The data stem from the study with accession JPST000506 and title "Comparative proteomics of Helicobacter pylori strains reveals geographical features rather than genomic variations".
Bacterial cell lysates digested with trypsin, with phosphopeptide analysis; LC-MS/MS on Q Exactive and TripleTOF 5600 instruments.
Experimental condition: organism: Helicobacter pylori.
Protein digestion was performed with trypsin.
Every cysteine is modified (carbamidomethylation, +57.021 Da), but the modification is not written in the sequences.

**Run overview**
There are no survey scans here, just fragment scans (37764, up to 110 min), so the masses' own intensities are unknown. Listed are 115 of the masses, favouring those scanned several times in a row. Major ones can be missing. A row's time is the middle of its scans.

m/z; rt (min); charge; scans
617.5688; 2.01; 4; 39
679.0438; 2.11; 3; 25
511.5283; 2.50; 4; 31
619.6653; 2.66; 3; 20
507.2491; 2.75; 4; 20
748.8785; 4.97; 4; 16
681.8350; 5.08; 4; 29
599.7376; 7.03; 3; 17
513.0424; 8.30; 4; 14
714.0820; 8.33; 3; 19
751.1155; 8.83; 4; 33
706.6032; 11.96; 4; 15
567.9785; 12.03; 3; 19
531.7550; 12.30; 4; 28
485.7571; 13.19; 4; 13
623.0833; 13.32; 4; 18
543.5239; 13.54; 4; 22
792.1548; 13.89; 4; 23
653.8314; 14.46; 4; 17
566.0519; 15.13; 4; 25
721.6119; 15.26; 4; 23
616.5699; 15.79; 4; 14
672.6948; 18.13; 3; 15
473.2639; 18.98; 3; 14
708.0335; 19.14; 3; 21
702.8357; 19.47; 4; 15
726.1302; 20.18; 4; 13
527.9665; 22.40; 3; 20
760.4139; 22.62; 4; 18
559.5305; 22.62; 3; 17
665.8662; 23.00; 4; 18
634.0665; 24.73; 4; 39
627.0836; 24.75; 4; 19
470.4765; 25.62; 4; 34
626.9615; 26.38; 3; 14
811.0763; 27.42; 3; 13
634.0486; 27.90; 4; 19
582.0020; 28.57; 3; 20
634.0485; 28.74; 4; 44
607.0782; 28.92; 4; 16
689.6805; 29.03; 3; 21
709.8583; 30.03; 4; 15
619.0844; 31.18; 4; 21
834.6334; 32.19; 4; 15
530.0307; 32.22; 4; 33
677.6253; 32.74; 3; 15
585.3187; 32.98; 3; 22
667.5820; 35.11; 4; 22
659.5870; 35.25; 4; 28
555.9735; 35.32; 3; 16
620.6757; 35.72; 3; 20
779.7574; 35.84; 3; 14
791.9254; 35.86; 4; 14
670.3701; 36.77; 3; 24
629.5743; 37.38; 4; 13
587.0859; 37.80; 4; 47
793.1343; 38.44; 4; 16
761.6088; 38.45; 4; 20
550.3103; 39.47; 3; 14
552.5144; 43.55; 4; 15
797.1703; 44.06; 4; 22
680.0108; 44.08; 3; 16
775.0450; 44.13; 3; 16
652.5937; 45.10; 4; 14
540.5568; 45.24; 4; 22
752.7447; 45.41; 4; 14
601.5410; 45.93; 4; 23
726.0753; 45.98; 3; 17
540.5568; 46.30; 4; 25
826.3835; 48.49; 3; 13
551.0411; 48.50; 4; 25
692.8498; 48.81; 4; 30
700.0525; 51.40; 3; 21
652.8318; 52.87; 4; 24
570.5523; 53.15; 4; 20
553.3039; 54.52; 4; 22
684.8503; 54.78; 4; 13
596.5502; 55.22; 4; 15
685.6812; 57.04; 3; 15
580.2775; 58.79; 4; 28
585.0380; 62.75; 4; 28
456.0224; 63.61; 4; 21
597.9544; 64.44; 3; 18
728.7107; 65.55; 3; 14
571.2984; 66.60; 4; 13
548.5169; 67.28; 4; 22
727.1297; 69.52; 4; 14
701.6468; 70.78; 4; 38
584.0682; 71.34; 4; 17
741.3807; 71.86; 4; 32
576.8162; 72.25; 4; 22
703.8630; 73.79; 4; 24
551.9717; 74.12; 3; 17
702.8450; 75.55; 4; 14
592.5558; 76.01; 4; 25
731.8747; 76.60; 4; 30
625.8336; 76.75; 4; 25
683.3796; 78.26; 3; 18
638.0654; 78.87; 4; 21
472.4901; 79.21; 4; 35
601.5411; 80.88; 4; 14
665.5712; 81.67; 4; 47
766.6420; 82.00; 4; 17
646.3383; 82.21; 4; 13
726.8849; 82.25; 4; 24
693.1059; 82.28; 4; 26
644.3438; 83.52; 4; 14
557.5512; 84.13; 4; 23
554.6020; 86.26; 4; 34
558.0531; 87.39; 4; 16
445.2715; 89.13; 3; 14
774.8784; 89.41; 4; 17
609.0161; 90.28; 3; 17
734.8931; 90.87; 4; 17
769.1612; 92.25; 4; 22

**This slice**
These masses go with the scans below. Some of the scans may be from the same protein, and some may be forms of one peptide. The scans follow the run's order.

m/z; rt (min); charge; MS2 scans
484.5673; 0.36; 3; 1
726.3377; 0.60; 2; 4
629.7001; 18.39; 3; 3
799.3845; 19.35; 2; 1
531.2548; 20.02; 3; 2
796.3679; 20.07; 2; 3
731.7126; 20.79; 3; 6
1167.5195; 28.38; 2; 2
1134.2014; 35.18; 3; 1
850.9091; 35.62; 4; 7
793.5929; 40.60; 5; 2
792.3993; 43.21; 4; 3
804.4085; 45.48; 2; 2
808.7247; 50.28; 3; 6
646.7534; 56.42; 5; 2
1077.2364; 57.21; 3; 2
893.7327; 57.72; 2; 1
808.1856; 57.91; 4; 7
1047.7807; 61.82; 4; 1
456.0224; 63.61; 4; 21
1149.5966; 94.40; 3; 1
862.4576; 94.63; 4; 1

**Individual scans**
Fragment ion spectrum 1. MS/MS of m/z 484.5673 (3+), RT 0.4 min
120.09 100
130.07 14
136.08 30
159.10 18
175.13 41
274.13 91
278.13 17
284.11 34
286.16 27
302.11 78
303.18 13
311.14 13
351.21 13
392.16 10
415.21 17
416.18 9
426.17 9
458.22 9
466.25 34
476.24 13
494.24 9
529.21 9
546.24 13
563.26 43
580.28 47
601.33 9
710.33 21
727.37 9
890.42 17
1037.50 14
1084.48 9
Ranking:
  DWLFYFNYQR | 99%
Peak labels: 284.11 is b2-18, 302.11 is b2, 303.18 is y2, 415.21 is b3, 466.25 is y3, 563.26 is y4-17, 580.28 is y4, 710.33 is y5-17, 727.37 is y5, 890.42 is y6, 1037.50 is y7

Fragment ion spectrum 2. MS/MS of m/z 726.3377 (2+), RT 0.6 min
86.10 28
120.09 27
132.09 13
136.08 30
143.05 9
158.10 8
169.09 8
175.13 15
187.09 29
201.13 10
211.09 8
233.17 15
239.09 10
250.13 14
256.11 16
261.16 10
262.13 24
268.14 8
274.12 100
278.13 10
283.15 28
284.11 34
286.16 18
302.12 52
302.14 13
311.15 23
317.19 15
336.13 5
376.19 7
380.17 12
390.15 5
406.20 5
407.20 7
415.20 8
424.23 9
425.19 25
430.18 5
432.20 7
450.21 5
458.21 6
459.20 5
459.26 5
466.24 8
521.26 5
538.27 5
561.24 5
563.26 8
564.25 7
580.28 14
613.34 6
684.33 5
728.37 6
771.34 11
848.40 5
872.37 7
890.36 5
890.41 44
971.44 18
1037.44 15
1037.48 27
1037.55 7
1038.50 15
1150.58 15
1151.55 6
The same neutral mass as scan 1, in a different charge state and at about the same time. The peaks in common include scan 1's b3, y3, y4, y6 and y7.
Ranking:
  DWLFYFNYQR | 99%
Peak labels: 415.20 is b3, 466.24 is y3, 563.26 is y4-17, 580.28 is y4, 890.41 is y6, 1037.48 is y7, 1150.58 is y8

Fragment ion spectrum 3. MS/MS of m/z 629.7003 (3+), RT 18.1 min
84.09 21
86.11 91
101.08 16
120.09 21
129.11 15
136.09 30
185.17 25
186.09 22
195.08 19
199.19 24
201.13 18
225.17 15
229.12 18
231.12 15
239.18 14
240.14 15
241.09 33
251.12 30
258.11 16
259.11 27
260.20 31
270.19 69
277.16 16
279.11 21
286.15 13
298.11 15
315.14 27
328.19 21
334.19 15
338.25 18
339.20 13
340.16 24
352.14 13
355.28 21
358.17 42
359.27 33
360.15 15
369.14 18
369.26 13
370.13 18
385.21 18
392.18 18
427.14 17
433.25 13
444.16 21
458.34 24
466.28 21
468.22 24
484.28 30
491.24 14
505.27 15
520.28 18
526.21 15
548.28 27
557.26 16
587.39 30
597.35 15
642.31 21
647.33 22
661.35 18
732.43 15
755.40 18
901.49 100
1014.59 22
Ranking:
  IGVIVDYLIGQEEVVIK | 90%
Peak labels: 359.27 is y3, 458.34 is y4, 597.35 is b6, 901.49 is y8, 1014.59 is y9

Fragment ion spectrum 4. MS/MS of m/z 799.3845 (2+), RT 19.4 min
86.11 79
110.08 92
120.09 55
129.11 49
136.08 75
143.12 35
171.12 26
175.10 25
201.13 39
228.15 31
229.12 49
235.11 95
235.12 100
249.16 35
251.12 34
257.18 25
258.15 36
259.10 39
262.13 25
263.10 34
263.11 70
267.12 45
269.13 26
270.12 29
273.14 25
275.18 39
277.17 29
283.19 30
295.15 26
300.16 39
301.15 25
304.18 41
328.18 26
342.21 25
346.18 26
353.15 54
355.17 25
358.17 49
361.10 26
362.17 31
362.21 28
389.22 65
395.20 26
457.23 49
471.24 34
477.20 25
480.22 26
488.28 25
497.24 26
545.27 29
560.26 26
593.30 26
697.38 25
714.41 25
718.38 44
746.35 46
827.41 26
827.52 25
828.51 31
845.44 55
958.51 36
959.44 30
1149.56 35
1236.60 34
Ranking:
  DFVDYIVEEVNQK | 99%
Peak labels: 235.11 is a2, 258.15 is y2-17, 263.10 is b2, 275.18 is y2, 362.17 is b3, 389.22 is y3, 457.23 is int VEEV, 477.20 is b4, 488.28 is y4, 827.41 is y7-18, 845.44 is y7, 958.51 is y8, 1236.60 is y10

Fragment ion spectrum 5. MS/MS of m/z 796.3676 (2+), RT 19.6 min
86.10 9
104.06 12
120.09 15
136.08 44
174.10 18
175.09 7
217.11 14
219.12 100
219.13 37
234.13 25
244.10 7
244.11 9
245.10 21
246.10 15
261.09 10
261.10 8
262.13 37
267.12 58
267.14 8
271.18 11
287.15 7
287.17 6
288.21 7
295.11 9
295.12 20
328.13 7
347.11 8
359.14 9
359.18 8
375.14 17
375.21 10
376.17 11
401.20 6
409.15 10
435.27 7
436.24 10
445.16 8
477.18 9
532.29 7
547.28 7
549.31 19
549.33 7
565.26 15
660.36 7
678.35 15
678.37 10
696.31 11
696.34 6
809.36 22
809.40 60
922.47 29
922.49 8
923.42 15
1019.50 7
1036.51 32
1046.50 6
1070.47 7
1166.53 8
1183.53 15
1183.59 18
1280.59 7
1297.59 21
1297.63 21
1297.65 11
Ranking:
  YMNFNLMENFRL | 99%
Peak labels: 288.21 is y2, 295.11 is b2, 409.15 is b3, 435.27 is y3, 532.29 is y4-17, 549.31 is y4, 660.36 is y5-18, 678.35 is y5, 809.40 is y6, 922.49 is y7, 1019.50 is y8-17, 1036.51 is y8, 1183.59 is y9, 1280.59 is y10-17, 1297.63 is y10

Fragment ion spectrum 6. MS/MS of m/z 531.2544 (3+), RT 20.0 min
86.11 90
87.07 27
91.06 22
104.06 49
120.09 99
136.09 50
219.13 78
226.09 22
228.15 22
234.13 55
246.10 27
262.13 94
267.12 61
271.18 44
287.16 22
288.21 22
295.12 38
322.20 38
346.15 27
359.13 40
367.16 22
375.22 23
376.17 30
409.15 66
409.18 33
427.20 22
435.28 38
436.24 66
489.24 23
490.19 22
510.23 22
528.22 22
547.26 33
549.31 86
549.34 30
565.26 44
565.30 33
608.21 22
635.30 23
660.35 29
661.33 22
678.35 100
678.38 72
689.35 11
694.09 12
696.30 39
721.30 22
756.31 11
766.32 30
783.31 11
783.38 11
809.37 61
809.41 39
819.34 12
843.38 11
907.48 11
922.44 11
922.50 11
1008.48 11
Same neutral mass as scan 5, in a different charge state and at about the same time. The peaks in common include that scan's b3, y3, y4 and y5.
Ranking:
  YMNFNLMENFRL | 90%
Peak labels: 267.12 is a2, 409.15 is b3, 435.28 is y3, 547.26 is int ENFR, 549.31 is y4, 660.35 is y5-18, 661.33 is y5-17, 678.35 is y5, 766.32 is b6-17

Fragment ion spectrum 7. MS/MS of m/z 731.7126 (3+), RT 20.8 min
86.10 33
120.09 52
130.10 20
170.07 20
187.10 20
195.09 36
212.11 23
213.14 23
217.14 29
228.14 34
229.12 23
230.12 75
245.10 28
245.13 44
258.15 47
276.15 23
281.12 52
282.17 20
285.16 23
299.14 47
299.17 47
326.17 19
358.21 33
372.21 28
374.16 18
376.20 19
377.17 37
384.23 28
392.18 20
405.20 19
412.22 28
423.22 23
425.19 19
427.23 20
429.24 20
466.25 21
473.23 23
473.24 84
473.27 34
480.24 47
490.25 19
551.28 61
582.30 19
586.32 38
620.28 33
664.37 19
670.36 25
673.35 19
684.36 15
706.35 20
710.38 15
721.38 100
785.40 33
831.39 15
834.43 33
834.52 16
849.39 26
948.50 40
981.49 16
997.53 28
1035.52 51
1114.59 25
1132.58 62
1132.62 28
Ranking:
  TQM(ox)PFLDLVPSNLGLAGFEK | 90%
Peak labels: 212.11 is y3^2, 276.15 is y2, 299.17 is int GLAG, 423.22 is y3, 466.25 is y9-17^2, 480.24 is y4, 551.28 is y5, 664.37 is y6, 710.38 is parent-64^3, 721.38 is y7, 849.39 is b7, 948.50 is y9, 997.53 is b9-64, 1035.52 is y10, 1114.59 is y11-18, 1132.58 is y11

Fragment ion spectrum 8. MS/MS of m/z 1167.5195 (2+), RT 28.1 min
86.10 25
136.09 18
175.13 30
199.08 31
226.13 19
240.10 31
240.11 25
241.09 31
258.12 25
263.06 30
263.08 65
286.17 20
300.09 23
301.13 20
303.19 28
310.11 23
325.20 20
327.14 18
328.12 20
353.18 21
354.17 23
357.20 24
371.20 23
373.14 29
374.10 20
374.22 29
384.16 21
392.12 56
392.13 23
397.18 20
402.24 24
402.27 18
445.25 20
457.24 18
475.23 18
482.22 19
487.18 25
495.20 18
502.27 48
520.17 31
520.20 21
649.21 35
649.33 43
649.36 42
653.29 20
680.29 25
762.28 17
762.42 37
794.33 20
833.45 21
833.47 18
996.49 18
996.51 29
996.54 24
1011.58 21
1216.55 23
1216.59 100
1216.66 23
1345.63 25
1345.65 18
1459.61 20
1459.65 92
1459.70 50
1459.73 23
Ranking:
  M(ox)DEQELINEGYYAIFGAAGAR | 99%
Peak labels: 263.06 is b2, 374.10 is b3-18, 392.12 is b3, 445.25 is y5, 502.27 is y6, 520.17 is b4, 649.21 is b5, 762.42 is y8, 833.47 is y9, 996.54 is y10, 1216.59 is y12, 1345.65 is y13, 1459.70 is y14

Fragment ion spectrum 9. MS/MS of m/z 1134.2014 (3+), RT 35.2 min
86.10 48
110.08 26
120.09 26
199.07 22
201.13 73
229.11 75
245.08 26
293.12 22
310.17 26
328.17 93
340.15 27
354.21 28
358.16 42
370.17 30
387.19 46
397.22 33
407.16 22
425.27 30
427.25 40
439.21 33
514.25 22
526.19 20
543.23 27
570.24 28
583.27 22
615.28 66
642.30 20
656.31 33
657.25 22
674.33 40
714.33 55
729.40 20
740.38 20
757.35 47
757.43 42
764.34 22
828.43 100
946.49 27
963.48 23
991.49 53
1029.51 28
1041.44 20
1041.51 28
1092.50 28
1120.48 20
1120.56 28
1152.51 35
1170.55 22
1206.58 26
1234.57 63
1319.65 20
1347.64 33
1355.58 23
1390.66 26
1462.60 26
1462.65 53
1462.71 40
Ranking:
  RTEIQEAYENIDIEDLIANEPMVVSMSYK | 90%
Peak labels: 310.17 is y2, 358.16 is int DIE, 370.17 is b3-17, 387.19 is b3, 615.28 is y5, 674.33 is b11^2, 828.43 is b7, 963.48 is a8, 991.49 is b8, 1041.51 is y9, 1170.55 is y10, 1206.58 is a10, 1234.57 is b10, 1347.64 is b11

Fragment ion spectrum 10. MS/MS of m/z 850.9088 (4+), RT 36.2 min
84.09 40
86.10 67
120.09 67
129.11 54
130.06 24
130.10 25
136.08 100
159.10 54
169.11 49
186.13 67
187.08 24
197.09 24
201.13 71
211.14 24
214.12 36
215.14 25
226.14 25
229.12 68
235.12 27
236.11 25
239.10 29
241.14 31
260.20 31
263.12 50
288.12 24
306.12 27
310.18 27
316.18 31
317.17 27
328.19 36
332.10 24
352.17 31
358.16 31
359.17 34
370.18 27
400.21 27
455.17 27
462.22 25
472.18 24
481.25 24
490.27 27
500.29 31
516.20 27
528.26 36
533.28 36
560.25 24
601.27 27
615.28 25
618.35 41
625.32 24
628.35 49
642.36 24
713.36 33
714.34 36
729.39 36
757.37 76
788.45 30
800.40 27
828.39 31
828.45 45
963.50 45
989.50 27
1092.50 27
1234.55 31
The same neutral mass as scan 9, at another charge. Recurring here: scan 9's b10, y2 and y5.
Ranking:
  RTEIQEAYENIDIEDLIANEPMVVSMSYK | 60%
Peak labels: 310.18 is y2, 370.18 is b6-18^2, 500.29 is b4, 615.28 is y5, 628.35 is b5, 714.34 is y6, 1234.55 is b10

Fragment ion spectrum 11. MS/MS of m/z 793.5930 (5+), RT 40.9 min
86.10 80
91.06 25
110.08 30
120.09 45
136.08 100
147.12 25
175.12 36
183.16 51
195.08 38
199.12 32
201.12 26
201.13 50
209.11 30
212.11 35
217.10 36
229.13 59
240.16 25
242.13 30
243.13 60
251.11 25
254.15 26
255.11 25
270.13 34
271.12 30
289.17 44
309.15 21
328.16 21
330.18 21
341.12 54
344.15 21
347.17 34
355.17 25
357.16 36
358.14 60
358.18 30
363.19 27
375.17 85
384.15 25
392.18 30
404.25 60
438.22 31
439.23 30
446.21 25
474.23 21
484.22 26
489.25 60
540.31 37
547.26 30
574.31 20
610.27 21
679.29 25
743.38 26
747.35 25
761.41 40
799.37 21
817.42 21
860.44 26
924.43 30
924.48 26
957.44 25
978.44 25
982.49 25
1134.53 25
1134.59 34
Ranking:
  NPYAFFQNHTQAHIEPTILDLDYTPLYDLESGIK | 60%
Peak labels: 195.08 is b2-17, 212.11 is b2, 357.16 is b3-18, 358.14 is b3-17, 375.17 is b3, 404.25 is y4, 446.21 is b4, 540.31 is int PTILD, 761.41 is y7, 924.48 is y8

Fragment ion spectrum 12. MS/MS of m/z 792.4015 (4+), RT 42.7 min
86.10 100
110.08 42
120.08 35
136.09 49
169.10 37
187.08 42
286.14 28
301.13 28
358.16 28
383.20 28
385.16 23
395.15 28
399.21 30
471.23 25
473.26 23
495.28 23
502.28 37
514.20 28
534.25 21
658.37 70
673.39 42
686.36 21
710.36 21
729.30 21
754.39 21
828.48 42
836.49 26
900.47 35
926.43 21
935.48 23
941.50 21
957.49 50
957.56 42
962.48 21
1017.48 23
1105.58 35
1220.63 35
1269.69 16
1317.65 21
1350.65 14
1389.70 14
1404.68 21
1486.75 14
Ranking: not identified

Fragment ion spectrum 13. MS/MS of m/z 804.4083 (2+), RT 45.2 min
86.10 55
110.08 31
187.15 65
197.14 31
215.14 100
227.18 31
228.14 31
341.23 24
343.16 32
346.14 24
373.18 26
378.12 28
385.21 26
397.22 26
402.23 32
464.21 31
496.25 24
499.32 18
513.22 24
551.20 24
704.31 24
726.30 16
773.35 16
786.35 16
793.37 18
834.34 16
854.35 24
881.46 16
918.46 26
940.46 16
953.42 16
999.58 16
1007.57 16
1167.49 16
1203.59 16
Ranking:
  ITLIVDVGAMMDMAK | 90%
Peak labels: 464.21 is y4, 726.30 is y6, 854.35 is y8, 953.42 is y9

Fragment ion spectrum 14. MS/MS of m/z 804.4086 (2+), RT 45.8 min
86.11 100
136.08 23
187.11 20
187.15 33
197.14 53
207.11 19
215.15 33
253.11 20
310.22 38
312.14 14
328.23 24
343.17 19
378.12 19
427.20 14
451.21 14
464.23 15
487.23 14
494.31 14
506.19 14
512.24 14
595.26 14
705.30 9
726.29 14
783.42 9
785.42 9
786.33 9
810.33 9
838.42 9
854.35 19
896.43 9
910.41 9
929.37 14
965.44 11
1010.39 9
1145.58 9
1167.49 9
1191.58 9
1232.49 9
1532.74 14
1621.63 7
Ranking:
  ITLIVDVGAMMDMAK | 90%
Peak labels: 328.23 is b3, 595.26 is y5, 726.29 is y6, 854.35 is y8

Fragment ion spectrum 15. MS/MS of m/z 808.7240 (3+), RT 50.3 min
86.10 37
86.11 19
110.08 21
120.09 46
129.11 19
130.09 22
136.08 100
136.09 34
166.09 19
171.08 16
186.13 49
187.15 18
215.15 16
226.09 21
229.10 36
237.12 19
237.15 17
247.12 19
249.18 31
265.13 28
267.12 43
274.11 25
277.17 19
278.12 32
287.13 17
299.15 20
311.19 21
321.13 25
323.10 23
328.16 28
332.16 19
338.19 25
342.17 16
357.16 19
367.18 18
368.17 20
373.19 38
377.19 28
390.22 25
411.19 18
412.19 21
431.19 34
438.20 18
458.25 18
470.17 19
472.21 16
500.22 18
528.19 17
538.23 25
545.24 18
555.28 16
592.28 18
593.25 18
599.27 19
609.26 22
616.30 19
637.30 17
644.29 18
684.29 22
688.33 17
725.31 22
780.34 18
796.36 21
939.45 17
Ranking: no peptide assigned

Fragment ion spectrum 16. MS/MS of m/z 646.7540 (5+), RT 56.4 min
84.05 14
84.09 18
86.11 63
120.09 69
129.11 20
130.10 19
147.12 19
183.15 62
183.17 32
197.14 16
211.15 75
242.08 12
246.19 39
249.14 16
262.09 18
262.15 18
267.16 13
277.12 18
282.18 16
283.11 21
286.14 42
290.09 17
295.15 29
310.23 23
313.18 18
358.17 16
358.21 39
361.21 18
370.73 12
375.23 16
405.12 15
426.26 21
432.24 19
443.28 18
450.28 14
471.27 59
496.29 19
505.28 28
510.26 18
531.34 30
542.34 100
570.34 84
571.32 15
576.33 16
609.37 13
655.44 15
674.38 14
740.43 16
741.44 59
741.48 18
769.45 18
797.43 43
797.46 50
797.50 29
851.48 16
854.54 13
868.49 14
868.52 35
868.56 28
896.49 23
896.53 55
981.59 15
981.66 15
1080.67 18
Ranking:
  RSGGIVIGGVIAPIFFATCEDSGALPIVADVK | 90%
Peak labels: 282.18 is int IAP, 361.21 is y3, 370.73 is b8^2, 432.24 is y4, 471.27 is b5, 505.28 is int PIFF, 542.34 is a6, 570.34 is b6, 741.44 is y7, 797.46 is b9, 854.54 is y8, 896.53 is b10, 1080.67 is b12

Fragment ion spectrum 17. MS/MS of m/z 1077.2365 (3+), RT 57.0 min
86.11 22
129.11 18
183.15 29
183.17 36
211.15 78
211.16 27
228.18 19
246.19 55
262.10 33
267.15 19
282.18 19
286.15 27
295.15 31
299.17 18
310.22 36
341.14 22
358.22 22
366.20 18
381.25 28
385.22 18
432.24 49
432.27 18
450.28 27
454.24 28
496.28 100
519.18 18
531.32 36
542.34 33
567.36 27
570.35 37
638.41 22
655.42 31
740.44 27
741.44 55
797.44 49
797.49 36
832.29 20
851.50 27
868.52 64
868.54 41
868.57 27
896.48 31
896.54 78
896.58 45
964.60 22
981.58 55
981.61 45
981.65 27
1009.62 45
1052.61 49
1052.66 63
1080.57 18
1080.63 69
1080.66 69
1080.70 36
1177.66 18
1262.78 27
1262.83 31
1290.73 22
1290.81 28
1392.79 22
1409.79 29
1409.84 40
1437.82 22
The same neutral mass as scan 16, at another charge. The peaks in common include scan 16's b6, b10, b12, y4 and y7.
Ranking:
  RSGGIVIGGVIAPIFFATCEDSGALPIVADVK | 90%
Peak labels: 282.18 is int IAP, 381.25 is int VIAP, 432.24 is y4, 454.24 is b5-17, 496.28 is int PIVAD, 531.32 is y5, 542.34 is a6, 570.35 is b6, 740.44 is b8, 741.44 is y7, 868.54 is a10, 896.54 is b10, 1009.62 is b11, 1052.61 is y11-17, 1052.66 is a12, 1080.66 is b12, 1290.81 is b14

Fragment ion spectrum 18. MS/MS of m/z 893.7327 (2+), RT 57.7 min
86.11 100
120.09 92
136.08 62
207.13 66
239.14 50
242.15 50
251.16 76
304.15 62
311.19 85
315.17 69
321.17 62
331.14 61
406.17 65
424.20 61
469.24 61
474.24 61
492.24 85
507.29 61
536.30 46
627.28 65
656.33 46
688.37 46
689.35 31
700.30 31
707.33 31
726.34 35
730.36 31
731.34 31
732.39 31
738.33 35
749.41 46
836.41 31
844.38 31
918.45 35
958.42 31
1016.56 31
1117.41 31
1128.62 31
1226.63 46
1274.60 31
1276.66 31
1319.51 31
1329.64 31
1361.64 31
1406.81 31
Ranking: unidentified

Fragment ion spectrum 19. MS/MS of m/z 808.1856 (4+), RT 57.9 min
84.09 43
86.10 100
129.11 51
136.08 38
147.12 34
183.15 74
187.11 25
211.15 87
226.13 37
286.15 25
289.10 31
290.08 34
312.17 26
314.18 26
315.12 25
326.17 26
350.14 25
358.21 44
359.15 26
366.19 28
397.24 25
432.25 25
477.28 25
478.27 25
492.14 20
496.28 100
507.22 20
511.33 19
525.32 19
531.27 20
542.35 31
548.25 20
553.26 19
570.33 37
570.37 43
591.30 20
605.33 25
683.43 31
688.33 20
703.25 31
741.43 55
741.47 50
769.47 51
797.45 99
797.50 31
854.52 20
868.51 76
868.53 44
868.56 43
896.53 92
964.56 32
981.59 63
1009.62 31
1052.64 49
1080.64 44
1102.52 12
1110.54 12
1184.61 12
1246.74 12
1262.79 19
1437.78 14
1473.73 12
Same neutral mass as scan 16, at another charge, but 2 min later. The peaks in common include scan 16's b6, b9, b10 and y7.
Ranking:
  RSGGIVIGGVIAPIFFATCEDSGALPIVADVK | 90%
Peak labels: 226.13 is b2-18, 432.25 is y4, 570.33 is b6, 683.43 is b7, 741.43 is y7, 769.47 is a9, 797.45 is b9, 854.52 is y8, 868.53 is a10, 896.53 is b10, 1009.62 is b11, 1080.64 is b12, 1473.73 is y14

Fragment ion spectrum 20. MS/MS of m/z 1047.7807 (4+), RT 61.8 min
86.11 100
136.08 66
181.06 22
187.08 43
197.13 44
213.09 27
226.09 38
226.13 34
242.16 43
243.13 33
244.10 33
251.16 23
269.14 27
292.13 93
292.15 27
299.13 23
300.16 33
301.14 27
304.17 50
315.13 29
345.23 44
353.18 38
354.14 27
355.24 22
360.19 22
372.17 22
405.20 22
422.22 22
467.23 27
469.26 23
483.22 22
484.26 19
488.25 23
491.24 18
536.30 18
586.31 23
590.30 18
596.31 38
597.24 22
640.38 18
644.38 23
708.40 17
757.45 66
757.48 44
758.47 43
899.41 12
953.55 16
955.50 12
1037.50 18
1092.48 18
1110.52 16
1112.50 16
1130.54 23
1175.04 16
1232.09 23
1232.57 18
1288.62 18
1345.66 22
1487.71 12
Ranking:
  ADIAGAYQIINQQLLLNEFSHLTYANREEDLGLEGLR | 60%
Peak labels: 300.16 is b3, 345.23 is y3, 353.18 is b4-18, 644.38 is y6, 757.45 is y7, 1232.09 is y21^2, 1288.62 is y22^2

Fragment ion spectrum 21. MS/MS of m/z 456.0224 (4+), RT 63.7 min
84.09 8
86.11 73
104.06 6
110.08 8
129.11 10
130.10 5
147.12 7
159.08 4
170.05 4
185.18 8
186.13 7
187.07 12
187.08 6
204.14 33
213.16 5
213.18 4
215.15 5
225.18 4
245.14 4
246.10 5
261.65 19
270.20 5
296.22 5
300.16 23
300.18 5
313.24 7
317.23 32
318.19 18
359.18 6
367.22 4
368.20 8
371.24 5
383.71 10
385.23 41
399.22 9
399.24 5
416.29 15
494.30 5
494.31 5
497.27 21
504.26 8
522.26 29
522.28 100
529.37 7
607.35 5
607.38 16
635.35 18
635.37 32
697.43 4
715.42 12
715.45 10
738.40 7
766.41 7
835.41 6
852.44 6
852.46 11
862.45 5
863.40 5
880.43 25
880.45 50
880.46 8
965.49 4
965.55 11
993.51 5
Ranking:
  RLDHLMNLIGELVLGK | 90%
Peak labels: 270.20 is b2, 317.23 is y3, 318.19 is b5^2, 368.20 is b3-17, 383.71 is b6^2, 385.23 is b3, 416.29 is y4, 497.27 is b8^2, 522.28 is b4, 529.37 is y5, 635.37 is b5, 697.43 is y7-18, 715.45 is y7, 766.41 is b6, 852.46 is a7, 862.45 is b7-18, 880.45 is b7

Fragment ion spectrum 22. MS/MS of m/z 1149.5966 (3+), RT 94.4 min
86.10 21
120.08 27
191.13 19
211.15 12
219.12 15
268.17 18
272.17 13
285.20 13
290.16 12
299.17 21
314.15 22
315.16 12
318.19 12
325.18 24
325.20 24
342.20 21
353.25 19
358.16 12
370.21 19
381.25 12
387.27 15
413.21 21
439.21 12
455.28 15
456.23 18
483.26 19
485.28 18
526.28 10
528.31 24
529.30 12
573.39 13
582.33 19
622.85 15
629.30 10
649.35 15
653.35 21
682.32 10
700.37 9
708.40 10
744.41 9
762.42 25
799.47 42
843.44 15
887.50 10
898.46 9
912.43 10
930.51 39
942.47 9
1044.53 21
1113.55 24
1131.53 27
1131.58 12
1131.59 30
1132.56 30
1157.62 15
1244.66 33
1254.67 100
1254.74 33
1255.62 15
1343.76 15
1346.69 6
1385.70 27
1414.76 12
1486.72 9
Ranking:
  FPLGISFPAGSGLVAFAAVTGTMPLNMPESVLVR | 90%
Peak labels: 325.18 is int PLN, 381.25 is int PLGI, 387.27 is y3, 483.26 is int PAGSGL, 528.31 is b5, 682.32 is int PLNMPE, 744.41 is b7-18, 762.42 is b7, 799.47 is y7, 930.51 is b9, 1044.53 is y9, 1113.55 is b12-18, 1131.58 is b12, 1157.62 is y10, 1244.66 is b13, 1254.67 is y11, 1385.70 is y12, 1414.76 is b15

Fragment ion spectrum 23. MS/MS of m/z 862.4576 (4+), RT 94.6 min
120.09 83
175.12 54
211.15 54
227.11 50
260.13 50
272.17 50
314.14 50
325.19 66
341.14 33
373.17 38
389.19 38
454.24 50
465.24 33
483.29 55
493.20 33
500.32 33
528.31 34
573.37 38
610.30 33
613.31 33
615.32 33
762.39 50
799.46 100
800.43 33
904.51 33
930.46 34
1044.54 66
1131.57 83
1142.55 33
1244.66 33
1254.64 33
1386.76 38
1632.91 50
The same neutral mass as scan 22, at another charge and at about the same time. Shared peaks include that scan's b5, b12, b13, y7 and y9.
Ranking:
  FPLGISFPAGSGLVAFAAVTGTMPLNMPESVLVR | 60%
Peak labels: 500.32 is a5, 528.31 is b5, 573.37 is y5, 799.46 is y7, 1044.54 is y9, 1131.57 is b12, 1244.66 is b13

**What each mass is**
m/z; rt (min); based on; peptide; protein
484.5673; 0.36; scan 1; DWLFYFNYQR; a variant or close relative of TonB-dependent receptor family protein (A0A7K1P0Z6)
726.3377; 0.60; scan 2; DWLFYFNYQR; a variant or close relative of TonB-dependent receptor family protein (A0A7K1P0Z6)
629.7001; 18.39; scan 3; IGVIVDYLIGQEEVVIK; cheAY
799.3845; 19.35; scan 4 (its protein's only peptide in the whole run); DFVDYIVEEVNQK; Metallophosphoesterase (A0A7K1NYU0) (rests on one peptide)
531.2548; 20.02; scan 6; YMNFNLMENFRL; acnB
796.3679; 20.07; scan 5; YMNFNLMENFRL; acnB
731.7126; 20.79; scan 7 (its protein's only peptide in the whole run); TQM(ox)PFLDLVPSNLGLAGFEK; ParA family protein (A0A1Q2PBS4) (rests on one peptide)
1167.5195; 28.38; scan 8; M(ox)DEQELINEGYYAIFGAAGAR; acnB
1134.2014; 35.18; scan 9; RTEIQEAYENIDIEDLIANEPMVVSMSYK; gyrA
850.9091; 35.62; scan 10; RTEIQEAYENIDIEDLIANEPMVVSMSYK (uncertain); gyrA, if the peptide is right
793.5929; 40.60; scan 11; NPYAFFQNHTQAHIEPTILDLDYTPLYDLESGIK (uncertain); rfaD, if the peptide is right
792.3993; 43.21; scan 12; unknown; -
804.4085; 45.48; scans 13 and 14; ITLIVDVGAMMDMAK; cheAY
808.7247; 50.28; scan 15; unknown; -
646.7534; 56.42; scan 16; RSGGIVIGGVIAPIFFATCEDSGALPIVADVK; acnB
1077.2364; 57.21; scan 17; RSGGIVIGGVIAPIFFATCEDSGALPIVADVK; acnB
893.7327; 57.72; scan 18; unknown; -
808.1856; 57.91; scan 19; RSGGIVIGGVIAPIFFATCEDSGALPIVADVK; acnB
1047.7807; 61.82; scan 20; ADIAGAYQIINQQLLLNEFSHLTYANREEDLGLEGLR (uncertain); DUF2156 domain-containing protein (A0AB74KM29), if the peptide is right
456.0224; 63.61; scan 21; RLDHLMNLIGELVLGK; cheAY
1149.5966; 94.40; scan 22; FPLGISFPAGSGLVAFAAVTGTMPLNMPESVLVR; acnB
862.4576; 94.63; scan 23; FPLGISFPAGSGLVAFAAVTGTMPLNMPESVLVR (uncertain); acnB, if the peptide is right

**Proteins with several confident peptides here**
- Scans 3, 13, 14 and 21: 3 peptides of Sensor histidine kinase CheAY (cheAY, O25153). These scans cover residues 270-285, 599-615 and 638-652 of its 803 residues.
- Scans 5, 6, 8, 16, 17, 19 and 22: 4 peptides of Aconitate hydratase B (acnB, P56418). These scans cover residues 261-292, 493-526, 740-760 and 841-852 of its 852 residues. Scan 23 may belong here too.